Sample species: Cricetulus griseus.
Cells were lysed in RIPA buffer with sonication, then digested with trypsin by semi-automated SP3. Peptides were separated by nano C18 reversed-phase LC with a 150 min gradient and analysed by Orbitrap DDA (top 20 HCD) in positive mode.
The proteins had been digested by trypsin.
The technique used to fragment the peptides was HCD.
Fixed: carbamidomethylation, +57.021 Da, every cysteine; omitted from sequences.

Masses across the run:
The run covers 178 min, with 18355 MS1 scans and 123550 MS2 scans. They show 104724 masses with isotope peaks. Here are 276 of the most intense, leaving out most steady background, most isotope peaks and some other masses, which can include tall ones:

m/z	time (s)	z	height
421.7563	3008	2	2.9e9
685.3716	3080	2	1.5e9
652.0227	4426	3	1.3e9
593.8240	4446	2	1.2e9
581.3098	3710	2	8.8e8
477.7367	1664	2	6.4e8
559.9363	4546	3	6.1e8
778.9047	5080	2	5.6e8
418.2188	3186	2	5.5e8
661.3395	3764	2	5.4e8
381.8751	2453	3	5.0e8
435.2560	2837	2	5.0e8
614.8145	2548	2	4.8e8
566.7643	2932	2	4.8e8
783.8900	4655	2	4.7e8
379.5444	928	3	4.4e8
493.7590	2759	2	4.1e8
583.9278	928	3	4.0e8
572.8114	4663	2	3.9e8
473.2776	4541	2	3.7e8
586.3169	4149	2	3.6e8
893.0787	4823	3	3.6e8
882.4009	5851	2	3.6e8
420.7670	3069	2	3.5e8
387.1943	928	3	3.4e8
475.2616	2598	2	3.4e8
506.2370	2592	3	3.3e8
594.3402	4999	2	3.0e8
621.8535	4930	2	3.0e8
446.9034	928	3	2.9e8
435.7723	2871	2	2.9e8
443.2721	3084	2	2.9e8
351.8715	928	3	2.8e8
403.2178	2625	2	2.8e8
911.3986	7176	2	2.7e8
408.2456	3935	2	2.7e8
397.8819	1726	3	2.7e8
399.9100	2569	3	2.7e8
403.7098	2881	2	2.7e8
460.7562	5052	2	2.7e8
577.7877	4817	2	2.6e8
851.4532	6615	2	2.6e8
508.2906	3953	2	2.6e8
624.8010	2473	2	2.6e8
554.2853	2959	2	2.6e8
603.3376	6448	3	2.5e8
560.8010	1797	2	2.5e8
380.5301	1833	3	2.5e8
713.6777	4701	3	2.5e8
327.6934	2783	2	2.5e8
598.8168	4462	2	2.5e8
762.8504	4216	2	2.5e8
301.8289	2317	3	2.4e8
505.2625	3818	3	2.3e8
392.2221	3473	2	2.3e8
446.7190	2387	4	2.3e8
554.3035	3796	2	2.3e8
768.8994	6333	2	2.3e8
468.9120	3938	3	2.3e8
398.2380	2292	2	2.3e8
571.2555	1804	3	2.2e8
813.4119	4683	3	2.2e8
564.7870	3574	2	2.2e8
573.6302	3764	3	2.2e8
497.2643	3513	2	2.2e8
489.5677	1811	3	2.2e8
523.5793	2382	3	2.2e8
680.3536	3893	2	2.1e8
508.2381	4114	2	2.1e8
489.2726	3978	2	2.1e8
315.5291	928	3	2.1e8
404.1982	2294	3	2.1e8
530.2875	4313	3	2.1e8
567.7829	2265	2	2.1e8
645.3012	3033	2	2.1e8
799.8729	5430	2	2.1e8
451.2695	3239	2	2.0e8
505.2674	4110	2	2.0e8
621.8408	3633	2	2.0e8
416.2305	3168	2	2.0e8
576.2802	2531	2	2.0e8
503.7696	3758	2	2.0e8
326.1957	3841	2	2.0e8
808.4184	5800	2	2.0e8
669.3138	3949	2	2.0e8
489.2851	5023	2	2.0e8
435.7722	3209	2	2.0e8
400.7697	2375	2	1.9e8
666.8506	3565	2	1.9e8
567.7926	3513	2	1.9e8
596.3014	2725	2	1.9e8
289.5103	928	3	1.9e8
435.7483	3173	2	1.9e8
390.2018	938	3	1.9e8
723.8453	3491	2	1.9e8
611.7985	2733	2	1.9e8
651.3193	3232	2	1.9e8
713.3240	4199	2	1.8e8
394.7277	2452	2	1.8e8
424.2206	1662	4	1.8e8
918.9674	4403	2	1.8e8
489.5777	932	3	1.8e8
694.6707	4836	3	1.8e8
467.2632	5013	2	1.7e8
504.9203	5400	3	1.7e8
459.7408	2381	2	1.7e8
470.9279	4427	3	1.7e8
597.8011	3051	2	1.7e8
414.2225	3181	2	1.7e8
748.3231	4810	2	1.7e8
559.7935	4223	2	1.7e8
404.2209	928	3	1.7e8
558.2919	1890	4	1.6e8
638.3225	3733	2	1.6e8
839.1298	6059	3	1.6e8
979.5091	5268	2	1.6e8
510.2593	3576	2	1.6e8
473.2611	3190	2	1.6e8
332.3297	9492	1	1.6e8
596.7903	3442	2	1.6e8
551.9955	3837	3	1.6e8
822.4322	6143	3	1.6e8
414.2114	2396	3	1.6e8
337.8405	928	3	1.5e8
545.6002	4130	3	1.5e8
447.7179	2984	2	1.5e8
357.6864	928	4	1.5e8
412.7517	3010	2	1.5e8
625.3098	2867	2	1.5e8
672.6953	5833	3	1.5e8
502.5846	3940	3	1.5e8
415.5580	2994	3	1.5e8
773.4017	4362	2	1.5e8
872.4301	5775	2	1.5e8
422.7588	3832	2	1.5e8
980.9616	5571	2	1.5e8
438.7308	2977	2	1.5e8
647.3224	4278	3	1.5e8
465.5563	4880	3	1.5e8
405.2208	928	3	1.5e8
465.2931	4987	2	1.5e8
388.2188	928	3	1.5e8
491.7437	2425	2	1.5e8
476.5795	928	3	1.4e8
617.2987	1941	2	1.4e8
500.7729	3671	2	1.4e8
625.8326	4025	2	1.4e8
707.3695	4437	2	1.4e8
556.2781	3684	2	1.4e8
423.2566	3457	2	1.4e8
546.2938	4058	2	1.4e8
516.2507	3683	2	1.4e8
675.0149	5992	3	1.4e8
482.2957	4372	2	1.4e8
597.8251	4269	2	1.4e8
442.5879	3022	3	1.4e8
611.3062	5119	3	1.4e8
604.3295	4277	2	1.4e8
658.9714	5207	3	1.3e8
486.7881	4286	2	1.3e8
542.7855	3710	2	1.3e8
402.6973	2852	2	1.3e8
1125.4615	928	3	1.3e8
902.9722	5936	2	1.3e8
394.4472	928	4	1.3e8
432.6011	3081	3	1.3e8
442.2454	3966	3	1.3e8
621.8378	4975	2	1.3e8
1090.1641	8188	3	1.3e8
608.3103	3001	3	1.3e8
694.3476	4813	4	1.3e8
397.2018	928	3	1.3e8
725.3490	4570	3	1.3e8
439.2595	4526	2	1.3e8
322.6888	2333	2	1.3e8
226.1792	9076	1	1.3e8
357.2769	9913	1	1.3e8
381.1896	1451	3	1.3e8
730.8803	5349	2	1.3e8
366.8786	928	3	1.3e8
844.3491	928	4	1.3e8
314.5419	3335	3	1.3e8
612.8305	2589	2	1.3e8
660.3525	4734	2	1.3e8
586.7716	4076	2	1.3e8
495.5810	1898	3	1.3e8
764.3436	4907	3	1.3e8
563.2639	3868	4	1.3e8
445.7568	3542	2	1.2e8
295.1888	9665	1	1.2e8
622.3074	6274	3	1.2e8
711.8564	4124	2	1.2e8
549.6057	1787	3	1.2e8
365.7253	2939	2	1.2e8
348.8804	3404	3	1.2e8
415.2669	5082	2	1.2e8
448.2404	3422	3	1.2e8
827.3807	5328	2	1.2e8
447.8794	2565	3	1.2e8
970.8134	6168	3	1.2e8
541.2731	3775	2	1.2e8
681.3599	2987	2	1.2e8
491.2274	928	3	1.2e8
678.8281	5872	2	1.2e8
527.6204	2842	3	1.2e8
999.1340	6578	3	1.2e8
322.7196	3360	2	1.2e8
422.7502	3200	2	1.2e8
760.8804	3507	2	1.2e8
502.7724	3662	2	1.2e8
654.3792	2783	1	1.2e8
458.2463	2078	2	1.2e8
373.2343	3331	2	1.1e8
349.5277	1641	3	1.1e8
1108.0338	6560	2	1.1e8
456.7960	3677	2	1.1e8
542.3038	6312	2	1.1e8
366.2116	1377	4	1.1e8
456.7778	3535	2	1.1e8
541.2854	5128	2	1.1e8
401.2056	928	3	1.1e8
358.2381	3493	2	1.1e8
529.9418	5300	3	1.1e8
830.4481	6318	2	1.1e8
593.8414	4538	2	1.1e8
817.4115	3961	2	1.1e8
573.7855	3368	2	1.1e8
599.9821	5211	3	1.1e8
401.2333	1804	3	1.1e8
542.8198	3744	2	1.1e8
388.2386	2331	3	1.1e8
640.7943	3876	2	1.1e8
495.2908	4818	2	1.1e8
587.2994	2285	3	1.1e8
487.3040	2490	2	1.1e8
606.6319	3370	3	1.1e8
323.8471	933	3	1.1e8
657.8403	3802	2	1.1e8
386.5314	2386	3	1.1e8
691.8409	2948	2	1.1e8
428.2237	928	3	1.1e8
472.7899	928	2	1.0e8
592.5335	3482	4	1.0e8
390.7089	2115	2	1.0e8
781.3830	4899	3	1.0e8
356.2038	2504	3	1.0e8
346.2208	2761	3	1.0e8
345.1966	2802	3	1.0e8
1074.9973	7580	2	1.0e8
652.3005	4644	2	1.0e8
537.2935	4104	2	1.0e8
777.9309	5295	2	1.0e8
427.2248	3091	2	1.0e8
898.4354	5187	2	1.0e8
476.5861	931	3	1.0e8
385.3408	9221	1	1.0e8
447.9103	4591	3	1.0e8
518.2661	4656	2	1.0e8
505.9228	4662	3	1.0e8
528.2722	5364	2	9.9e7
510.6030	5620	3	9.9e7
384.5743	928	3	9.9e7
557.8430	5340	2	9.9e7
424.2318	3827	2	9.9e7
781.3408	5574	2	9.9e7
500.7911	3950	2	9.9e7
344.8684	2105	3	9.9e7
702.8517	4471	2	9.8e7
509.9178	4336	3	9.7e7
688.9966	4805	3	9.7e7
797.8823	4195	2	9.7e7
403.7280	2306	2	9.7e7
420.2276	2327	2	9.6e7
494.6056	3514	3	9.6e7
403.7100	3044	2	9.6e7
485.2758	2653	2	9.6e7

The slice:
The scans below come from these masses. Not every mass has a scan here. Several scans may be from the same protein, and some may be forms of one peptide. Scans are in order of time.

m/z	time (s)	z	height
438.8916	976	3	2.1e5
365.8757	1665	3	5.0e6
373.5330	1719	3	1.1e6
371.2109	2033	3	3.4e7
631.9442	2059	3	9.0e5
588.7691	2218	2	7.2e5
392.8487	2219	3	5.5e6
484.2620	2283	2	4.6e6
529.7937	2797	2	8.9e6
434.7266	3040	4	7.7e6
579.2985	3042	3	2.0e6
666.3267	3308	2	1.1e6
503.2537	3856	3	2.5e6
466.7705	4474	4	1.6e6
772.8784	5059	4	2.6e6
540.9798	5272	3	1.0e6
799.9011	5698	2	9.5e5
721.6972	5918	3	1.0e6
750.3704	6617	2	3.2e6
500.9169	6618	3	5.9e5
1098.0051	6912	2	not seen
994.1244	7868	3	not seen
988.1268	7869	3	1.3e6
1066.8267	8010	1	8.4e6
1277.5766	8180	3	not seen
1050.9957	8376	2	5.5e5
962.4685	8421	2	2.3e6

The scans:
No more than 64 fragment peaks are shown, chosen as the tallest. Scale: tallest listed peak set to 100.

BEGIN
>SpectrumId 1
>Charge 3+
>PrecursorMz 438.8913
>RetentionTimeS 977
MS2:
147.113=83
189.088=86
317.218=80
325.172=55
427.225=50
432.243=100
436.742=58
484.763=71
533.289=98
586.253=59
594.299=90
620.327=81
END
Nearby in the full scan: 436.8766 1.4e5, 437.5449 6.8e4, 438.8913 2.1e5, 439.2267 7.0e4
Hits:
1. TGHVAAGTSTN[Deamidated]GLK (0.90)
Source protein: N(4)-(Beta-N-acetylglucosaminyl)-L-asparaginase (Aga, G3HGM6)
Annotation:
- y4, 432.243
- y5, 533.289
- b7, 594.299
- internal TS, 189.088
- y1, 147.113
- y6, 620.327
- y3, 317.218

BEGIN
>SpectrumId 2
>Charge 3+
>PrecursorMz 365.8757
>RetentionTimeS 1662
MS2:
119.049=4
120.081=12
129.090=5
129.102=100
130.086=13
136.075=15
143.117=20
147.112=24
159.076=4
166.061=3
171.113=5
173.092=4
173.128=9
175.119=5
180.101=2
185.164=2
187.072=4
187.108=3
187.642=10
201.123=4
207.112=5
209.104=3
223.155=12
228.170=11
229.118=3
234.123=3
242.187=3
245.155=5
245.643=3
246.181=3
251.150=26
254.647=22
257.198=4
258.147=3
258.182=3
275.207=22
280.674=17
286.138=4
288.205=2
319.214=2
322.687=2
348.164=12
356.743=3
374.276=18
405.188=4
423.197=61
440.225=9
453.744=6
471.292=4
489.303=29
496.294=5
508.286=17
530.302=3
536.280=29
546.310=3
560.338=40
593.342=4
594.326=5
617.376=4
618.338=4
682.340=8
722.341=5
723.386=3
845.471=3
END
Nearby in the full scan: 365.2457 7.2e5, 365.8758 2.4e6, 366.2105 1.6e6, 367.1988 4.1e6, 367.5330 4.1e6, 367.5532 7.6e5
Hits:
1. HLDGIADVKK (0.99)
Source protein: Protein SGT1 homolog (Sugt1, A0A8C2MWC2)
Annotation:
- y1-H2O, 129.102
- b4, 423.197
- y5, 560.338
- b5, 536.280
- y4, 489.303
- b2, 251.150
- y1, 147.112
- y2, 275.207
- internal GI-CO, 143.117
- y3, 374.276
- a5, 508.286
- y5^2+, 280.674
- y1-NH3, 130.086
- b3-H2O, 348.164
- a2, 223.155
- internal VK, 228.170
- y3^2+, 187.642
- y4^2+, 245.155
- internal GI, 171.113
- b7, 722.341
- y2-H2O, 257.198
- internal LD-CO, 201.123
- internal LDG, 286.138
- internal AD-CO, 159.076
- internal AD, 187.072
- b4-H2O, 405.188
- y4-H2O, 471.292
- internal LD, 229.118
- y2-NH3, 258.182
- y8, 845.471

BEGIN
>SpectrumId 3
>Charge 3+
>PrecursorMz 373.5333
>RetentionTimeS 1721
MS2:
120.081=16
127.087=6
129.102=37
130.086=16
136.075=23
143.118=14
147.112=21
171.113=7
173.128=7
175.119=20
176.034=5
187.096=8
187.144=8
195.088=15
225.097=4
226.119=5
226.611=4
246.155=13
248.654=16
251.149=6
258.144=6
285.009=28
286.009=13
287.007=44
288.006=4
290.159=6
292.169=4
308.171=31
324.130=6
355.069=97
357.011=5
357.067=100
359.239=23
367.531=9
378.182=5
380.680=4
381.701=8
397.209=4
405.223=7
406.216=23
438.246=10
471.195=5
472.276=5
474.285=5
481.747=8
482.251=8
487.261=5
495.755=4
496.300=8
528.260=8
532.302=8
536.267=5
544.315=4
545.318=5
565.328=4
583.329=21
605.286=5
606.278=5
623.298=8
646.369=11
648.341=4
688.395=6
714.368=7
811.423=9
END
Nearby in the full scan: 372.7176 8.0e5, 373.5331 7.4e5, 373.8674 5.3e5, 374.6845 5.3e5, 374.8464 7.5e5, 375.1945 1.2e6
Hits:
1. HGIPMSHIAR (0.99)
Source protein: Low molecular weight phosphotyrosine protein phosphatase (Acp1, A0A8C2LH05)
Annotation:
- b3, 308.171
- y3, 359.239
- y7^2+, 406.216
- y5, 583.329
- y1, 175.119
- y4^2+, 248.654
- b2, 195.088
- y2, 246.155
- y7, 811.423
- parent-H2O^3+, 367.531
- b6, 623.298
- y4, 496.300
- y6, 714.368
- b4, 405.223
- b3-H2O, 290.159
- b5, 536.267
- b6-H2O, 605.286
- y5-H2O, 565.328
- b7^2+, 380.680
- y7-H2O^2+, 397.209
- y5^2+, 292.169

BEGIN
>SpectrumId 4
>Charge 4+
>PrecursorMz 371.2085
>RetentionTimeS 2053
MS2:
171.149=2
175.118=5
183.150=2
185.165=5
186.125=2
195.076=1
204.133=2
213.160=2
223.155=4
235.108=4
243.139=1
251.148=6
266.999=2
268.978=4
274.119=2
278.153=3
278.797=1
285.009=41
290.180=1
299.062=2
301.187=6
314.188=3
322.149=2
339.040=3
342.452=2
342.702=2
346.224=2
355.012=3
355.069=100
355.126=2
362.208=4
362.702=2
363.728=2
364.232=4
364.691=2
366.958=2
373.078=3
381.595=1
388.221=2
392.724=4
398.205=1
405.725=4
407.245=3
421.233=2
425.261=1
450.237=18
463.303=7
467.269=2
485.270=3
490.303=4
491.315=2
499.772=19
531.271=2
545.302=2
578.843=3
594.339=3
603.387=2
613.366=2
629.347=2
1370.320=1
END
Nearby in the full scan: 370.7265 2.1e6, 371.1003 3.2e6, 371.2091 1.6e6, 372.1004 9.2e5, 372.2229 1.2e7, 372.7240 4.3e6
Hits:
1. DFHKDILKPSPGK (0.90)
Source protein: Transporter (Slc6a6, G3GS17)
Annotation:
- y3, 301.187
- a2, 235.108
- y11^3+, 407.245
- y5, 485.270
- y5-H2O, 467.269
- y12^4+, 342.452
- y2, 204.133
- y6, 613.366
- y4, 388.221
- y12^4+ iso1, 342.702
- y2-H2O, 186.125
- y7^2+, 363.728
- b5^2+, 322.149
- parent-NH3^4+, 366.958
- y5^2+, 243.139

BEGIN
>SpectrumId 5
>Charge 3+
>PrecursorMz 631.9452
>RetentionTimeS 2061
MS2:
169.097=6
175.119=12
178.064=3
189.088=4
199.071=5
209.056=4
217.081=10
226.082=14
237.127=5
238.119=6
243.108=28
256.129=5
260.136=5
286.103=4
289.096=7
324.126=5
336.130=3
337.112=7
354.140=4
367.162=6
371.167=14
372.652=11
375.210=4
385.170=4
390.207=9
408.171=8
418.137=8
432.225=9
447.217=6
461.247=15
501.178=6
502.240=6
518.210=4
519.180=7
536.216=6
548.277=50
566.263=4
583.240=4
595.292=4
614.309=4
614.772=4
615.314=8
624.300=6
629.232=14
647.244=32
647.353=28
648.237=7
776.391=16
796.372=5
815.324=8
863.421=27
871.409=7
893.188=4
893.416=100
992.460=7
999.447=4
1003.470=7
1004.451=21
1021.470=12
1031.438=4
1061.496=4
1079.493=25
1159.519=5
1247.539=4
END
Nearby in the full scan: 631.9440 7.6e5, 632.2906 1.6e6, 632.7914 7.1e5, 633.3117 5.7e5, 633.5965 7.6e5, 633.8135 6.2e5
Hits:
1. CQETQPASESEVSASQR (0.99)
Source protein: Protein SGT1 homolog (Sugt1, A0A8C2MWC2)
Annotation:
- y5, 548.277
- b5, 647.244
- y6, 647.353
- y8, 863.421
- y10, 1079.493
- y7, 776.391
- y4, 461.247
- b5-H2O, 629.232
- y1, 175.119
- internal SE, 217.081
- y3, 390.207
- b3, 418.137
- b7, 815.324
- y9, 992.460
- b4, 519.180
- b2, 289.096
- internal PAS-H2O, 238.119
- b4-H2O, 501.178
- internal PA, 169.097
- y12^2+, 624.300
- internal SE-H2O, 199.071
- internal PAS, 256.129
- internal PASE, 385.170
- y10-H2O, 1061.496
- internal SE-CO, 189.088

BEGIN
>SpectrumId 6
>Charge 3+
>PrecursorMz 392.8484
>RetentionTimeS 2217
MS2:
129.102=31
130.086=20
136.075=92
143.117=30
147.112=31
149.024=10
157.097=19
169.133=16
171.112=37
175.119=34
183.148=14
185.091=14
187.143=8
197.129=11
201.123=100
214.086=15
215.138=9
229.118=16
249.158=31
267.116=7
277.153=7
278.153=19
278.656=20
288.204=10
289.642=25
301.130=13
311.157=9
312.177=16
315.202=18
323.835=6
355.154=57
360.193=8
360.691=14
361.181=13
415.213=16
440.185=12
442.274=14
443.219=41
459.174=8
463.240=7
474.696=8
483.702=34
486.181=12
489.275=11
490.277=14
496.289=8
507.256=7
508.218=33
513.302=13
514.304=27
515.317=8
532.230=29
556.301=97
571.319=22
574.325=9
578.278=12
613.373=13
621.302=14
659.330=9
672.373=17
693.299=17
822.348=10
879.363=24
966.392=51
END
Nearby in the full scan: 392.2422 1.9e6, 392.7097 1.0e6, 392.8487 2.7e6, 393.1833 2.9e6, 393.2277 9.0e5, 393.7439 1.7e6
Hits:
1. LPSGEDYHMK (0.99)
Source protein: Protein SGT1 homolog (Sugt1, A0A8C2MWC2)
Annotation:
- Imm-Y, 136.075
- y9^3+, 355.154
- y8, 966.392
- y8^2+, 483.702
- y1, 147.112
- y1-H2O, 129.102
- y9^2+, 532.230
- y4^2+, 289.642
- y7, 879.363
- y1-NH3, 130.086
- y2, 278.153
- y5, 693.299
- y3, 415.213
- a2, 183.148
- y7^2+, 440.185
- internal PSGED, 486.181
- y4, 578.278
- y6, 822.348
- y8-H2O^2+, 474.696

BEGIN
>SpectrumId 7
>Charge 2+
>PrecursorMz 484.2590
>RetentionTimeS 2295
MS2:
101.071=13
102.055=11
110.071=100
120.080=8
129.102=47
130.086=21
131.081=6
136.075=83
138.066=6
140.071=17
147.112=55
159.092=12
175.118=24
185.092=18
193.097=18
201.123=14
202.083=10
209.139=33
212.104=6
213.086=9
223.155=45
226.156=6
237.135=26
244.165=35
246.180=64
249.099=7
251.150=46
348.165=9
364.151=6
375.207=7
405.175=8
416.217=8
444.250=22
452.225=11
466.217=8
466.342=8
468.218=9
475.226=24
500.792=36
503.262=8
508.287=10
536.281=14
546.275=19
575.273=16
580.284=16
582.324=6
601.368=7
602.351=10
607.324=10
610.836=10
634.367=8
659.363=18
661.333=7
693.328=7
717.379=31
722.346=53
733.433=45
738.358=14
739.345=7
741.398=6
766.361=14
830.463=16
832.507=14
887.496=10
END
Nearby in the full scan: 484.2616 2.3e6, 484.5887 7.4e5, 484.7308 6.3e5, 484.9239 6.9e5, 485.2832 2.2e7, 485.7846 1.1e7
Against scan 2, this peptide measures about 128.10 Da lighter. Recurring here: scan 2's b2, b5, b7 and y1. Shifted by that mass: that scan's y3 to 246.180 (y2 here), y8 to 717.379 (y7 here).
Hits:
1. HLDGIADVK (0.90)
Source protein: Protein SGT1 homolog (Sugt1, A0A8C2MWC2)
Annotation:
- Imm-H, 110.071
- y2, 246.180
- y1, 147.112
- b7, 722.346
- y1-H2O, 129.102
- b2, 251.150
- a2, 223.155
- y7, 717.379
- y1-NH3, 130.086
- y8, 830.463
- b5, 536.281
- a5, 508.287
- y6, 602.351
- b6, 607.324
- b3-H2O, 348.165
- b4^2+, 212.104

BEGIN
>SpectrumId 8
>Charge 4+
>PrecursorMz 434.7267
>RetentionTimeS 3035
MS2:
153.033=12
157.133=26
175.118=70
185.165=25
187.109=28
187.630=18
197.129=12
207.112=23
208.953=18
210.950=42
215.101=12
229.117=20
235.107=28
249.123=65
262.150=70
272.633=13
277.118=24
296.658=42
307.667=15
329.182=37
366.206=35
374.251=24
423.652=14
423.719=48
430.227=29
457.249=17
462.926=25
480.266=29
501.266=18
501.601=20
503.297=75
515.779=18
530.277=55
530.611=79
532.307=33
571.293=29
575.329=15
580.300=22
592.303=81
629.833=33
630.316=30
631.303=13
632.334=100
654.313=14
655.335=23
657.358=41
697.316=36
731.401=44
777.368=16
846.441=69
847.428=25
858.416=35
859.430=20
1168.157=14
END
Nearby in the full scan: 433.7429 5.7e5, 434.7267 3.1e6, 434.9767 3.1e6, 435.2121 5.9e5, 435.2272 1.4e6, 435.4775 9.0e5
Hits:
1. FSDKVEAIDVEEAKR (0.99)
Source protein: DNA replication licensing factor MCM4 (Mcm4, G3I2I1)
Annotation:
- y5, 632.334
- y14^3+ iso1, 530.611
- y4, 503.297
- y1, 175.118
- y7, 846.441
- y14^3+, 530.277
- y7^2+, 423.719
- y6, 731.401
- internal EAK, 329.182
- y6^2+, 366.206
- y11^2+, 629.833
- y10-H2O^2+, 571.293
- y8^2+, 480.266
- parent-H2O^4+, 430.227
- b2, 235.107
- internal DV-CO, 187.109
- y12^3+, 462.926
- y3, 374.251
- a2, 207.112
- y10^2+, 580.300
- y13^3+ iso1, 501.601
- internal VE, 229.117
- y13^3+, 501.266
- y9^2+, 515.779
- y3^2+, 187.630
- b7, 777.368
- y5-H2O^2+, 307.667
- internal DV, 215.101

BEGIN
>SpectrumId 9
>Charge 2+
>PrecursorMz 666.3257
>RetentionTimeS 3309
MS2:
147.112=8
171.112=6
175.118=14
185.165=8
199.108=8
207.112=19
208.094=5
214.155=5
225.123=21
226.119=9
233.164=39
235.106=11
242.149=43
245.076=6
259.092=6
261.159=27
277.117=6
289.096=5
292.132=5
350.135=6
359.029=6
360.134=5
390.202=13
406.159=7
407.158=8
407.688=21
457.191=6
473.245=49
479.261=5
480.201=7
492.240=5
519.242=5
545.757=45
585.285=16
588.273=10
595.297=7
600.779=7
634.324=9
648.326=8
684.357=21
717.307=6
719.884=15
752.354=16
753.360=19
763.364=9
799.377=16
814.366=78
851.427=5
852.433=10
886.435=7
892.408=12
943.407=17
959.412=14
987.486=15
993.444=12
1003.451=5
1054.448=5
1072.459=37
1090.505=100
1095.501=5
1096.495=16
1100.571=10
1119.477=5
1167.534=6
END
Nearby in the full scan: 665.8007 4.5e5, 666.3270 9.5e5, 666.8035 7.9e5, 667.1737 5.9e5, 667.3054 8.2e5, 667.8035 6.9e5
Hits:
1. IQPTEEKVDCI (0.99)
Source protein: N(4)-(Beta-N-acetylglucosaminyl)-L-asparaginase (Aga, G3HGM6)
Annotation:
- y9, 1090.505
- y9^2+, 545.757
- b2, 242.149
- b2-NH3, 225.123
- internal PTEEKV, 684.357
- internal PTEEK, 585.285
- y8, 993.444
- y7, 892.408
- y6, 763.364
- y5, 634.324
- y3, 407.158
- b10^2+, 600.779
- internal PTEE, 457.191
- y2, 292.132
- a2, 214.155
Probably mixed in: LFEEPEDPSNR, 2+, precursor 666.80. Ions: y1 175.118, b2 261.159, b3 390.202, y4 473.245, b4 519.242, y5 588.273, y7 814.366, y8 943.407

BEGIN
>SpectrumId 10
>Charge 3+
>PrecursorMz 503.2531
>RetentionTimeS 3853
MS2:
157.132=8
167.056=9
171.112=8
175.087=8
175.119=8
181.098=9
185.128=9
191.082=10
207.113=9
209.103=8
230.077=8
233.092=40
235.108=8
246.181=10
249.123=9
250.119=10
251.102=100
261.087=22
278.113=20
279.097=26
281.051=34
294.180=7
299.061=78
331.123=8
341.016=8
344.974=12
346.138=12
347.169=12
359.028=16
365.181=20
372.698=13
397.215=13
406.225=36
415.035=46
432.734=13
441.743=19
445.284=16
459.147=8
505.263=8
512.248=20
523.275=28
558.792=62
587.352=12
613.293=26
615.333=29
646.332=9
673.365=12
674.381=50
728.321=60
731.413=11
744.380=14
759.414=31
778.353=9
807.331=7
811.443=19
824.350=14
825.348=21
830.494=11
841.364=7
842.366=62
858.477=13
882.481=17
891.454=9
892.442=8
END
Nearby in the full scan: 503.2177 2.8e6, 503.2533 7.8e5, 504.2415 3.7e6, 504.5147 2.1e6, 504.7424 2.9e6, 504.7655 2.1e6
Hits:
1. DYIAYAHSTITPR (0.99)
Source protein: DNA replication licensing factor MCM4 (Mcm4, G3I2I1)
Annotation:
- a2, 251.102
- y10^2+, 558.792
- y6, 674.381
- y7^2+, 406.225
- y11^2+, 615.333
- y9^2+, 523.275
- b2, 279.097
- b2-H2O, 261.087
- y8^2+, 441.743
- y7, 811.443
- y8, 882.481
- y7-H2O^2+, 397.215
- y8-H2O^2+, 432.734
- y5, 587.352
- y1, 175.119
- y5^2+, 294.180

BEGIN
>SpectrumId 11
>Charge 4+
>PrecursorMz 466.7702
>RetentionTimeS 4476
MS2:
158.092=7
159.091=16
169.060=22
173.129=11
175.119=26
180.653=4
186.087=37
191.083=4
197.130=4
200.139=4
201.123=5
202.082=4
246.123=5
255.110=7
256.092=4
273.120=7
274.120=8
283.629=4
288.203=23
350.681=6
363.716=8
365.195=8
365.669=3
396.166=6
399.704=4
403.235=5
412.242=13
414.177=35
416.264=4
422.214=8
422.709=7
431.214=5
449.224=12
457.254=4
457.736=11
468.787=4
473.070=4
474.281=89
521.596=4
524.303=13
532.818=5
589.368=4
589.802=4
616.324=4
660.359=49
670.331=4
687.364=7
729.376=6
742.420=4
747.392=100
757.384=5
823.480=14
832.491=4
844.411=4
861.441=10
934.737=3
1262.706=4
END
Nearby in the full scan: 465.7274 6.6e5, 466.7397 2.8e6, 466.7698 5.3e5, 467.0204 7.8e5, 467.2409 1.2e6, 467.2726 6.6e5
Hits:
1. KTTIENIQLPHTLLSR (0.90)
Source protein: DNA replication licensing factor MCM4 (Mcm4, G3I2I1)
Annotation:
- y1, 175.119
- y7, 823.480
- y9-NH3^2+, 524.303
- y7^2+, 412.242
- y6^2+, 363.716
- y1-NH3, 158.092
- b6, 687.364
- y9^2+, 532.818
- y7-H2O^2+, 403.235
- y8^2+, 468.787
- b6-NH3, 670.331
- y5, 589.368
Probably mixed in: ANSWWLR, 2+, precursor 466.74. Ions: b2 186.087, b3 273.120, y2 288.203, y3 474.281, y4 660.359, y5 747.392, y6 861.441

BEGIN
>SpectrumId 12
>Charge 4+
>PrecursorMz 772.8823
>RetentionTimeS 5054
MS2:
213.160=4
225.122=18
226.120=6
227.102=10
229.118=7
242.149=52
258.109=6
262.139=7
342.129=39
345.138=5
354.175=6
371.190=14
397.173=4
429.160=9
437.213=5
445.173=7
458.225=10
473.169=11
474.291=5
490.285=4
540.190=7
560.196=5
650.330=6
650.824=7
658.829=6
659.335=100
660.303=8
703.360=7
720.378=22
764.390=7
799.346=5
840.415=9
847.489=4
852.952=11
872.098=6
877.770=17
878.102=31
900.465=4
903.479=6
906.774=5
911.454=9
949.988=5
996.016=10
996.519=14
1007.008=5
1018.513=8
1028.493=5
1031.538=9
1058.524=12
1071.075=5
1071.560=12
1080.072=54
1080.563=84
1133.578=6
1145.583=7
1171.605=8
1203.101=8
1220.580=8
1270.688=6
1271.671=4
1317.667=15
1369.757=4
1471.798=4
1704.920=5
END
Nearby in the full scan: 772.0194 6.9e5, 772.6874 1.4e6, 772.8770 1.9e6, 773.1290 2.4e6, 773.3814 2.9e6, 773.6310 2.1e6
Hits:
1. LQESPEDMPAGQTPHTVVLFAHNDLVDK (0.99)
Source protein: DNA replication licensing factor MCM4 (Mcm4, G3I2I1)
Annotation:
- y20^2+, 1080.072
- b2, 242.149
- internal PED, 342.129
- y24^3+ iso1, 878.102
- y20^3+, 720.378
- b2-NH3, 225.122
- y24^3+, 877.770
- b3, 371.190
- y18^2+ iso1, 996.519
- y20-NH3^2+, 1071.560
- y9, 1058.524
- y15^2+, 852.952
- internal PEDM, 473.169
- internal PE, 227.102
- b4, 458.225
- y18^2+, 996.016
- internal SPED, 429.160
- y19^2+, 1031.538
- y8, 911.454
- y7, 840.415
- y10, 1171.605
- y22^2+, 1203.101
- y21^2+, 1145.583
- internal DL, 229.118
- y6, 703.360
- y2, 262.139
- y11, 1270.688
- internal PAGQ, 354.175
- y16^2+, 903.479
- internal QE, 258.109
- internal PAG, 226.120
- y20-H2O^2+, 1071.075
- y25^3+, 906.774
- y4, 474.291
- internal QES, 345.138
- internal TPHT, 437.213
- b7, 799.346
- y15, 1704.920
- y12, 1369.757
- internal VL, 213.160

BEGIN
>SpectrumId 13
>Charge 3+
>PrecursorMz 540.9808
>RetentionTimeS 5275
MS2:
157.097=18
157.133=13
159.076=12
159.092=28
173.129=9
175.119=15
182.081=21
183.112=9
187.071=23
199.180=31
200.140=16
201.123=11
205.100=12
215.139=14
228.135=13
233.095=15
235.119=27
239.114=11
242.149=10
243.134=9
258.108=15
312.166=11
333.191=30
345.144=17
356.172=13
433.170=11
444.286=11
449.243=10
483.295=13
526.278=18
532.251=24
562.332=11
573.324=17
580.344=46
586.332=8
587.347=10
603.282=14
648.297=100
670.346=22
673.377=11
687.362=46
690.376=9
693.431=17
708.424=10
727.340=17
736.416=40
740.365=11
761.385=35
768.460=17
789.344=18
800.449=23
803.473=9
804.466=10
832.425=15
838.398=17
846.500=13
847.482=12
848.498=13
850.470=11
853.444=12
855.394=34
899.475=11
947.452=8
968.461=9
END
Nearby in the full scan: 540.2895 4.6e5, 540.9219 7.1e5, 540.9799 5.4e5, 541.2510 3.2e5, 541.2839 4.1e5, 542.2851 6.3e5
Against scan 11, this peptide measures about 243.13 Da lighter. Shared peaks include scan 11's b6. Moved by the same mass, divided by the ion's charge: that scan's y6^2+ to 242.149 (y4^2+ here), y7 to 580.344 (y5 here).
Hits:
1. KTTIENIQLPHTLL (0.99)
Source protein: DNA replication licensing factor MCM4 (Mcm4, G3I2I1)
Annotation:
- y5, 580.344
- b6, 687.362
- b13-H2O^2+, 736.416
- b7, 800.449
- b6-NH3, 670.346
- b3-H2O^2+, 157.097
- b5, 573.324
- y6, 693.431
- y4, 483.295
- b4, 444.286
- y5-H2O, 562.332
- y4^2+, 242.149
- y7-NH3, 804.466
- y7-H2O, 803.473

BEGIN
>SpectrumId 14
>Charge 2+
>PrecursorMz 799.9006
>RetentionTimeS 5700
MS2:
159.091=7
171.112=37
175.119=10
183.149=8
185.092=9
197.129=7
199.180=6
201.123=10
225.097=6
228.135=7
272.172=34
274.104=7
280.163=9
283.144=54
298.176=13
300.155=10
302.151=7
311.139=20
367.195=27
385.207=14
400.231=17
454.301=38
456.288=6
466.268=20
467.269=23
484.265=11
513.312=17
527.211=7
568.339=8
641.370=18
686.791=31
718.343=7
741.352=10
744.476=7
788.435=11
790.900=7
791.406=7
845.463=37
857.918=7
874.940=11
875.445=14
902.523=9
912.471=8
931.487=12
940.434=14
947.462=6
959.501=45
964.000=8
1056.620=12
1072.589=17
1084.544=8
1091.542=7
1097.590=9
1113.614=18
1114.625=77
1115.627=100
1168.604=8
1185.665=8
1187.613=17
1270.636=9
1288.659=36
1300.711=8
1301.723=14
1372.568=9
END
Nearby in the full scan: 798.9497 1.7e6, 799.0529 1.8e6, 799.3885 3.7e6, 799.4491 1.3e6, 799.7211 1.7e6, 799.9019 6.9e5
Hits:
1. FYTDLNGFQIQPR (0.99)
Source protein: Alpha-mannosidase (Man2a1, A0A8C2LPL6)
Annotation:
- a2, 283.144
- y8, 959.501
- y7, 845.463
- y11, 1288.659
- y2, 272.172
- b2, 311.139
- y5, 641.370
- y10, 1187.613
- y3, 400.231
- y9, 1072.589
- y4, 513.312
- y6, 788.435
- y1, 175.119
- y11-H2O, 1270.636
- b4, 527.211
- parent-H2O^2+ iso1, 791.406
- parent-H2O^2+, 790.900

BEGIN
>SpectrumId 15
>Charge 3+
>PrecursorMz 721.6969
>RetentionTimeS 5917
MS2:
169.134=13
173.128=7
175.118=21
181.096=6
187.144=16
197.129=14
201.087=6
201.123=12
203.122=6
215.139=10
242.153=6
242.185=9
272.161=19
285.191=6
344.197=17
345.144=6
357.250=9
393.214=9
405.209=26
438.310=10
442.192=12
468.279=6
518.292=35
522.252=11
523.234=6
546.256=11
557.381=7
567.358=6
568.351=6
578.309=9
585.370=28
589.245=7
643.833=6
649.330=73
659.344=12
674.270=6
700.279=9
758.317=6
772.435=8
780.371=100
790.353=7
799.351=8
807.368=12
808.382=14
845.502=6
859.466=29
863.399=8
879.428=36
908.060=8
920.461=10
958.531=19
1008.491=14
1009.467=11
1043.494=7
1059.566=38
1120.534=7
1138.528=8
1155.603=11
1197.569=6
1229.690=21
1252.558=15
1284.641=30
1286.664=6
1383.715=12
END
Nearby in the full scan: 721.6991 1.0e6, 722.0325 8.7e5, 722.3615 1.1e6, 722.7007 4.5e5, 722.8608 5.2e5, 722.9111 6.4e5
Hits:
1. KLPVFPTQDEEVMMLTER (0.99)
Source protein: Probable ATP-dependent RNA helicase DDX47 (Ddx47, A0A8C2MCS3)
Annotation:
- y6, 780.371
- y5, 649.330
- y7, 879.428
- y4, 518.292
- b11, 1284.641
- b5, 585.370
- y3, 405.209
- y1, 175.118
- internal PVF, 344.197
- y10, 1252.558
- y8, 1008.491
- internal PV, 197.129
- internal PV-CO, 169.134
- b12, 1383.715
- internal PTQD, 442.192
- b10, 1155.603
- y17-NH3^2+, 1009.467
- b4, 438.310
- b10^2+, 578.309
- internal PTQDEE, 700.279
- b2, 242.185
- y14^2+, 863.399
- a5, 557.381
- b5-NH3, 568.351
- b5-H2O, 567.358
Probably mixed in: TLGLTVSLIQDAGR, 2+, precursor 722.40. Ions: b2 215.139, b3 272.161, y6 659.344, y7 772.435, y8 859.466, y9 958.531, y12 1229.690

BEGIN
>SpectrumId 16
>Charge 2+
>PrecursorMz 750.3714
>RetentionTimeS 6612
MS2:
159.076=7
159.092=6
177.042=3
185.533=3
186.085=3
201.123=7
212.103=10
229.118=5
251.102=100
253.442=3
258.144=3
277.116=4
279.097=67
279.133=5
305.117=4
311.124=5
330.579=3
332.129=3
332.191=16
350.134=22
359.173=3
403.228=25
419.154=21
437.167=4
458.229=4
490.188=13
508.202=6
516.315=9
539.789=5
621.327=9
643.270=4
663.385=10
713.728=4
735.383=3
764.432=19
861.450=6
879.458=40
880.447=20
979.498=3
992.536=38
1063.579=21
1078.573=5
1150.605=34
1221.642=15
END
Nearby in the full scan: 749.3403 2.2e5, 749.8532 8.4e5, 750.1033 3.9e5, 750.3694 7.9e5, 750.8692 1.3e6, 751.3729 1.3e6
Hits:
1. DYASALDTFIAGQK (0.99)
Source protein: Protein SGT1 homolog (Sugt1, A0A8C2MWC2)
Annotation:
- a2, 251.102
- b2, 279.097
- y8, 879.458
- y9, 992.536
- y11, 1150.605
- y4, 403.228
- b3, 350.134
- b4-H2O, 419.154
- y10, 1063.579
- y7, 764.432
- y3, 332.191
- y12, 1221.642
- b5-H2O, 490.188
- y6, 663.385
- y5, 516.315
- internal LD-CO, 201.123
- internal AS, 159.076
- b5, 508.202
- y8-H2O, 861.450
- internal LD, 229.118
- b4, 437.167
- y2-NH3, 258.144
- b3-H2O, 332.129
- internal GQ, 186.085

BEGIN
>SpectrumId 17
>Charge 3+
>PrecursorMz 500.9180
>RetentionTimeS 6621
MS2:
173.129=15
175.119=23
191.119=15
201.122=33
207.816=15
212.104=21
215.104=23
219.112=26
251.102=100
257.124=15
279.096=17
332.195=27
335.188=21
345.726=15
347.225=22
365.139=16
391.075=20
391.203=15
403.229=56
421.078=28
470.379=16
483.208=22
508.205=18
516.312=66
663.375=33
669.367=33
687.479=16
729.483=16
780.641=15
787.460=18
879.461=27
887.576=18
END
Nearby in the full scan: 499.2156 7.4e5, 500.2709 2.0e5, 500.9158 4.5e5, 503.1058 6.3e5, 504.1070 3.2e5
Hits:
1. DYASALDTFIAGQK isolated at M+1 (0.99)
Source protein: Protein SGT1 homolog (Sugt1, A0A8C2MWC2)
Annotation:
- a2, 251.102
- y5, 516.312
- y4, 403.229
- y6, 663.375
- y3, 332.195
- y8, 879.461
- b5, 508.205
- b2, 279.096
- internal AGQ, 257.124

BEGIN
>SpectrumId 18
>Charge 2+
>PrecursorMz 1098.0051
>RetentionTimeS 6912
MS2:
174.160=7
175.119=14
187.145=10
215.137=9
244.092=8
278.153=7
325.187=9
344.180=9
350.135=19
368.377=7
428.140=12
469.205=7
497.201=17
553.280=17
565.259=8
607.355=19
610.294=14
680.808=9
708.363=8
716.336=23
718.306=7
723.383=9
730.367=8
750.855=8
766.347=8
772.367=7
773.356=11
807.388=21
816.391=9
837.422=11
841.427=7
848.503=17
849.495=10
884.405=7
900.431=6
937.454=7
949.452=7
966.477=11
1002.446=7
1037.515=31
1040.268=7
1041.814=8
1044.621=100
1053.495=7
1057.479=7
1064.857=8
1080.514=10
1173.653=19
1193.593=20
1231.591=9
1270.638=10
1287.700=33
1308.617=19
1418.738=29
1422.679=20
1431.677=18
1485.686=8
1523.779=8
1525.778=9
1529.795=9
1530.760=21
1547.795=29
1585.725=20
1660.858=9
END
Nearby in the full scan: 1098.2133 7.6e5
Hits:
1. ADYFLYNDGVAENGIFQMK (0.99)
Source protein: Alpha-mannosidase (Man2a1, A0A8C2LPL6)
Annotation:
- y9, 1037.515
- y11, 1193.593
- y13, 1422.679
- y14, 1585.725
- b3, 350.135
- y12, 1308.617
- y4, 553.280
- b4, 497.201
- b5, 610.294
- y8, 966.477
- y7, 837.422
- b6, 773.356
- y6, 723.383
- y18-H2O^2+, 1053.495
- y2, 278.153
- y8-NH3, 949.452
- a4, 469.205

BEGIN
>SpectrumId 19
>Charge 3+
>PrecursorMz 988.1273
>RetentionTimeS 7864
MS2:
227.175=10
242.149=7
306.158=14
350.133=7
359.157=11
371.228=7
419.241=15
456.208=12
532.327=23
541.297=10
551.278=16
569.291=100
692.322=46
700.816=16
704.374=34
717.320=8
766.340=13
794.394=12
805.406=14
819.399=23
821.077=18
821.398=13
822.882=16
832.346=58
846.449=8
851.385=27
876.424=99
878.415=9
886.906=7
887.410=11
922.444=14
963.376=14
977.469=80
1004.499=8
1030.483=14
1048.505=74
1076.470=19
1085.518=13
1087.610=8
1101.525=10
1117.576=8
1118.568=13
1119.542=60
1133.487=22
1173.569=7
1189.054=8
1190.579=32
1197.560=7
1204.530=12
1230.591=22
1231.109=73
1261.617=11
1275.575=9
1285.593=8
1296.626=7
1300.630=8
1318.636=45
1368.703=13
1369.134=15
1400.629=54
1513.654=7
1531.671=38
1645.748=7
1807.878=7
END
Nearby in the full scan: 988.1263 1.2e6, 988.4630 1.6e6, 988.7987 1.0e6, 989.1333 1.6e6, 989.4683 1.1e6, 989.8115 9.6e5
Hits:
1. VGDSPIPGAGAYAEDMIGAAAATGDGDILMR (0.99)
Source protein: N(4)-(Beta-N-acetylglucosaminyl)-L-asparaginase (Aga, G3HGM6)
Annotation:
- b6, 569.291
- y8, 876.424
- y9, 977.469
- y10, 1048.505
- y11, 1119.542
- b15, 1400.629
- y14, 1318.636
- b16, 1531.671
- y6, 704.374
- y12, 1190.579
- y7, 819.399
- y4, 532.327
- b6-H2O, 551.278
- y3, 419.241
- y2, 306.158
- b12, 1085.518
- b5, 456.208
- b9, 794.394
- b4, 359.157
- y13, 1261.617
- internal IL, 227.175
- a6, 541.297
- y11-H2O, 1101.525
- y14-H2O, 1300.630
- b14, 1285.593
- internal IGA, 242.149
- y25^2+, 1197.560
- b16-H2O, 1513.654

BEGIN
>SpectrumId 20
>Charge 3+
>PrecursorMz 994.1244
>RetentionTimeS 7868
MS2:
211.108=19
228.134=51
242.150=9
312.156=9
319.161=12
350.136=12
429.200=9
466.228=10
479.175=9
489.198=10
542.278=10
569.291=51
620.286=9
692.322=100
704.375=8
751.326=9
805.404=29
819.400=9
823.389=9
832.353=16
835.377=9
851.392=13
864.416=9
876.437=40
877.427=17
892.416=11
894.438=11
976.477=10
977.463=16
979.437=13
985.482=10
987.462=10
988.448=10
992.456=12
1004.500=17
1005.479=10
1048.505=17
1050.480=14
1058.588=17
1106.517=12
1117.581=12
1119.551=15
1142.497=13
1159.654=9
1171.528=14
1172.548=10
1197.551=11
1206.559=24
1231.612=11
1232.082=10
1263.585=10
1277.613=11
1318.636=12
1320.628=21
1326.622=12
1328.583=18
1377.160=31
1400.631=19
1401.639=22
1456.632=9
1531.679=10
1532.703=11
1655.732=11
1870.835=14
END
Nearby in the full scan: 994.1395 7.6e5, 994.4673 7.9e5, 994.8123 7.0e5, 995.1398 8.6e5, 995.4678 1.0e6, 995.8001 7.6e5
Hits:
1. VGDSPIPGAGAYAEDM[Oxidation]IGAAAATGDGDILMR isolated at M+2 (0.55)
2. VGDSPIP[Oxidation]GAGAYAEDMIGAAAATGDGDILMR isolated at M+2 (0.30)
Source protein: N(4)-(Beta-N-acetylglucosaminyl)-L-asparaginase (Aga, G3HGM6)
Annotation for the leading candidate:
- b6, 569.291
- b15 iso1, 1401.639
- b15, 1400.631
- y10, 1048.505
- y9, 977.463
- y11, 1119.551
- y14, 1318.636
- parent-H2O^3+, 987.462
- y7, 819.400
- y6, 704.375

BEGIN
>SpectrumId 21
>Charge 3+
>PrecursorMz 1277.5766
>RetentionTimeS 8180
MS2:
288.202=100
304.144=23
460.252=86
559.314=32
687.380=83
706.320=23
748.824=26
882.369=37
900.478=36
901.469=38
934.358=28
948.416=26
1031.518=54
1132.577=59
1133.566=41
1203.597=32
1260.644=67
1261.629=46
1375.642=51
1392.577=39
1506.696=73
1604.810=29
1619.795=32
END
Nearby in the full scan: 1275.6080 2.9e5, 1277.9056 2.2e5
Hits:
1. CEGTVGFGGSPDEVGETTLDAMIMDGATMNVGAVGDLR isolated at M+1 (0.90)
Source protein: N(4)-(Beta-N-acetylglucosaminyl)-L-asparaginase (Aga, G3HGM6)
Annotation:
- y2, 288.202
- y4, 460.252
- y7, 687.380
- y15, 1506.696
- y13, 1260.644
- y11, 1132.577
- y10, 1031.518
- y14, 1375.642
- b14, 1392.577
- y9, 900.478
- y12, 1203.597
- y16, 1619.795
- y5, 559.314
- b10-H2O, 934.358

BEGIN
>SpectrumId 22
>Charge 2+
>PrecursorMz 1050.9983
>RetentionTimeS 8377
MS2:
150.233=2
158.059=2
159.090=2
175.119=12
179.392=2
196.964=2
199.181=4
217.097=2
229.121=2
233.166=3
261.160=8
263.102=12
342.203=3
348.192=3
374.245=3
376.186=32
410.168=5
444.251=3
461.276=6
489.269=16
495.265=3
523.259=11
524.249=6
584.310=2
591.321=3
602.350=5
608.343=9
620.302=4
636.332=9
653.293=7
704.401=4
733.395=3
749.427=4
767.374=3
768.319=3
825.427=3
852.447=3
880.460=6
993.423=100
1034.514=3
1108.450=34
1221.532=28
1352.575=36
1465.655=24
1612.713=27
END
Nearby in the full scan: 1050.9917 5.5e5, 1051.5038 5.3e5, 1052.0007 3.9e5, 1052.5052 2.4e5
Hits:
1. FDLIFLMLDPQDEAYDR (0.99)
Source protein: DNA replication licensing factor MCM4 (Mcm4, G3I2I1)
Annotation:
- y8, 993.423
- y11, 1352.575
- y9, 1108.450
- b3, 376.186
- y10, 1221.532
- y13, 1612.713
- y12, 1465.655
- b4, 489.269
- y1, 175.119
- b2, 263.102
- b5, 636.332
- a5, 608.343
- internal IF, 261.160
- y5, 653.293
- b7, 880.460
- a4, 461.276
- y4, 524.249
- b6, 749.427
- internal LIF, 374.245
- internal DLI, 342.203
- a3, 348.192
- y6, 768.319
- internal IF-CO, 233.166

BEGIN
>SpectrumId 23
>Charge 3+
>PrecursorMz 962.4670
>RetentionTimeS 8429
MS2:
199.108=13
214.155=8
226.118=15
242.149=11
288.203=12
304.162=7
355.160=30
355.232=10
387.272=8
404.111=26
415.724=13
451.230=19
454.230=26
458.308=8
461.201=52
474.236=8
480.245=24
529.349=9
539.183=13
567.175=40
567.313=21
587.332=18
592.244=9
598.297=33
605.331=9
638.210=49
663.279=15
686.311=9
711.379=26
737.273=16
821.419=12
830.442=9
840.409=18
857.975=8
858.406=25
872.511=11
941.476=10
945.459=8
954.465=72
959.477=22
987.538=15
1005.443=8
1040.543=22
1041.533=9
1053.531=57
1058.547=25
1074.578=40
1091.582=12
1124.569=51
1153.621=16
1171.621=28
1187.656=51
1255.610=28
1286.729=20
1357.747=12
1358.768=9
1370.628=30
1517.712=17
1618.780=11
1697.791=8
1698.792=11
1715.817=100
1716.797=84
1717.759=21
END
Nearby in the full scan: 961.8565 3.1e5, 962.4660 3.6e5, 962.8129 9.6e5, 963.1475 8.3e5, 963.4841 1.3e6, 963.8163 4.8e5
Hits:
1. [Gln->pyro-Glu]-QLISYP[Oxidation]QEVIPTFDMAVNEIFFER (0.98)
Source protein: DNA replication licensing factor MCM4 (Mcm4, G3I2I1)
Annotation:
- y14, 1715.817
- y7, 954.465
- y8, 1053.531
- internal PTFD, 461.201
- y9, 1124.569
- y4, 598.297
- y11, 1370.628
- y10, 1255.610
- y5, 711.379
- y14^2+, 858.406
- y3, 451.230
- y12, 1517.712
- internal PTFDMA, 663.279
- y3^2+, 226.118
- y14-NH3, 1698.792
- internal PTFDM, 592.244
- y14-H2O, 1697.791
- y2, 304.162

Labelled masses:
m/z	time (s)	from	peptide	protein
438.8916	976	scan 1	TGHVAAGTSTN[Deamidated]GLK	Aga
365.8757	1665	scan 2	HLDGIADVKK	Sugt1
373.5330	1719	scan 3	HGIPMSHIAR	Acp1
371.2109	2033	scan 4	DFHKDILKPSPGK	Slc6a6
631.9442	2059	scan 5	CQETQPASESEVSASQR	Sugt1
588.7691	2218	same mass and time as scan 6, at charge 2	LPSGEDYHMK	Sugt1
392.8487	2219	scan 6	LPSGEDYHMK	Sugt1
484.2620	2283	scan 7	HLDGIADVK	Sugt1
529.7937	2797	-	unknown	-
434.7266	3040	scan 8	FSDKVEAIDVEEAKR	Mcm4
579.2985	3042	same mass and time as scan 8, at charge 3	FSDKVEAIDVEEAKR	Mcm4
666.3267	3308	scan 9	IQPTEEKVDCI	Aga
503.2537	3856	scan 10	DYIAYAHSTITPR	Mcm4
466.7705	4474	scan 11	KTTIENIQLPHTLLSR	Mcm4
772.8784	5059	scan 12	LQESPEDMPAGQTPHTVVLFAHNDLVDK	Mcm4
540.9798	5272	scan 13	KTTIENIQLPHTLL	Mcm4
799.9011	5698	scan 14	FYTDLNGFQIQPR	Man2a1
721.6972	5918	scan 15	KLPVFPTQDEEVMMLTER	Ddx47
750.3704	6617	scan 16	DYASALDTFIAGQK	Sugt1
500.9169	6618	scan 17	DYASALDTFIAGQK isolated at M+1	Sugt1
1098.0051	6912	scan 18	ADYFLYNDGVAENGIFQMK	Man2a1
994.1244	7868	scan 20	VGDSPIPGAGAYAEDM[Oxidation]IGAAAATGDGDILMR isolated at M+2 (site uncertain)	Aga
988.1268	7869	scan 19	VGDSPIPGAGAYAEDMIGAAAATGDGDILMR	Aga
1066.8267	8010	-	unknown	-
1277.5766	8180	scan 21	CEGTVGFGGSPDEVGETTLDAMIMDGATMNVGAVGDLR isolated at M+1	Aga
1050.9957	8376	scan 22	FDLIFLMLDPQDEAYDR	Mcm4
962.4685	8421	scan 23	[Gln->pyro-Glu]-QLISYP[Oxidation]QEVIPTFDMAVNEIFFER	Mcm4

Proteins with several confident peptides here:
- Scans 1, 9, 19, 20 and 21: 4 peptides of N(4)-(Beta-N-acetylglucosaminyl)-L-asparaginase (Aga, G3HGM6). These scans cover residues 70-107, 215-228, 235-265 and 336-346 of its 346 residues.
- Scans 2, 5, 6, 7, 16 and 17: 5 peptides of Protein SGT1 homolog (Sugt1, A0A8C2MWC2). These scans cover residues 61-70, 94-107, 122-138 and 183-192 of its 336 residues.
- Scans 8, 10, 11, 12, 13, 22 and 23: 7 peptides of DNA replication licensing factor MCM4 (Mcm4, G3I2I1). These scans cover residues 224-247, 353-380, 627-659, 688-700 and 748-762 of its 862 residues.
- Scans 14 and 18: 2 peptides of Alpha-mannosidase (Man2a1, A0A8C2LPL6). These scans cover residues 731-749 and 892-904 of its 1147 residues.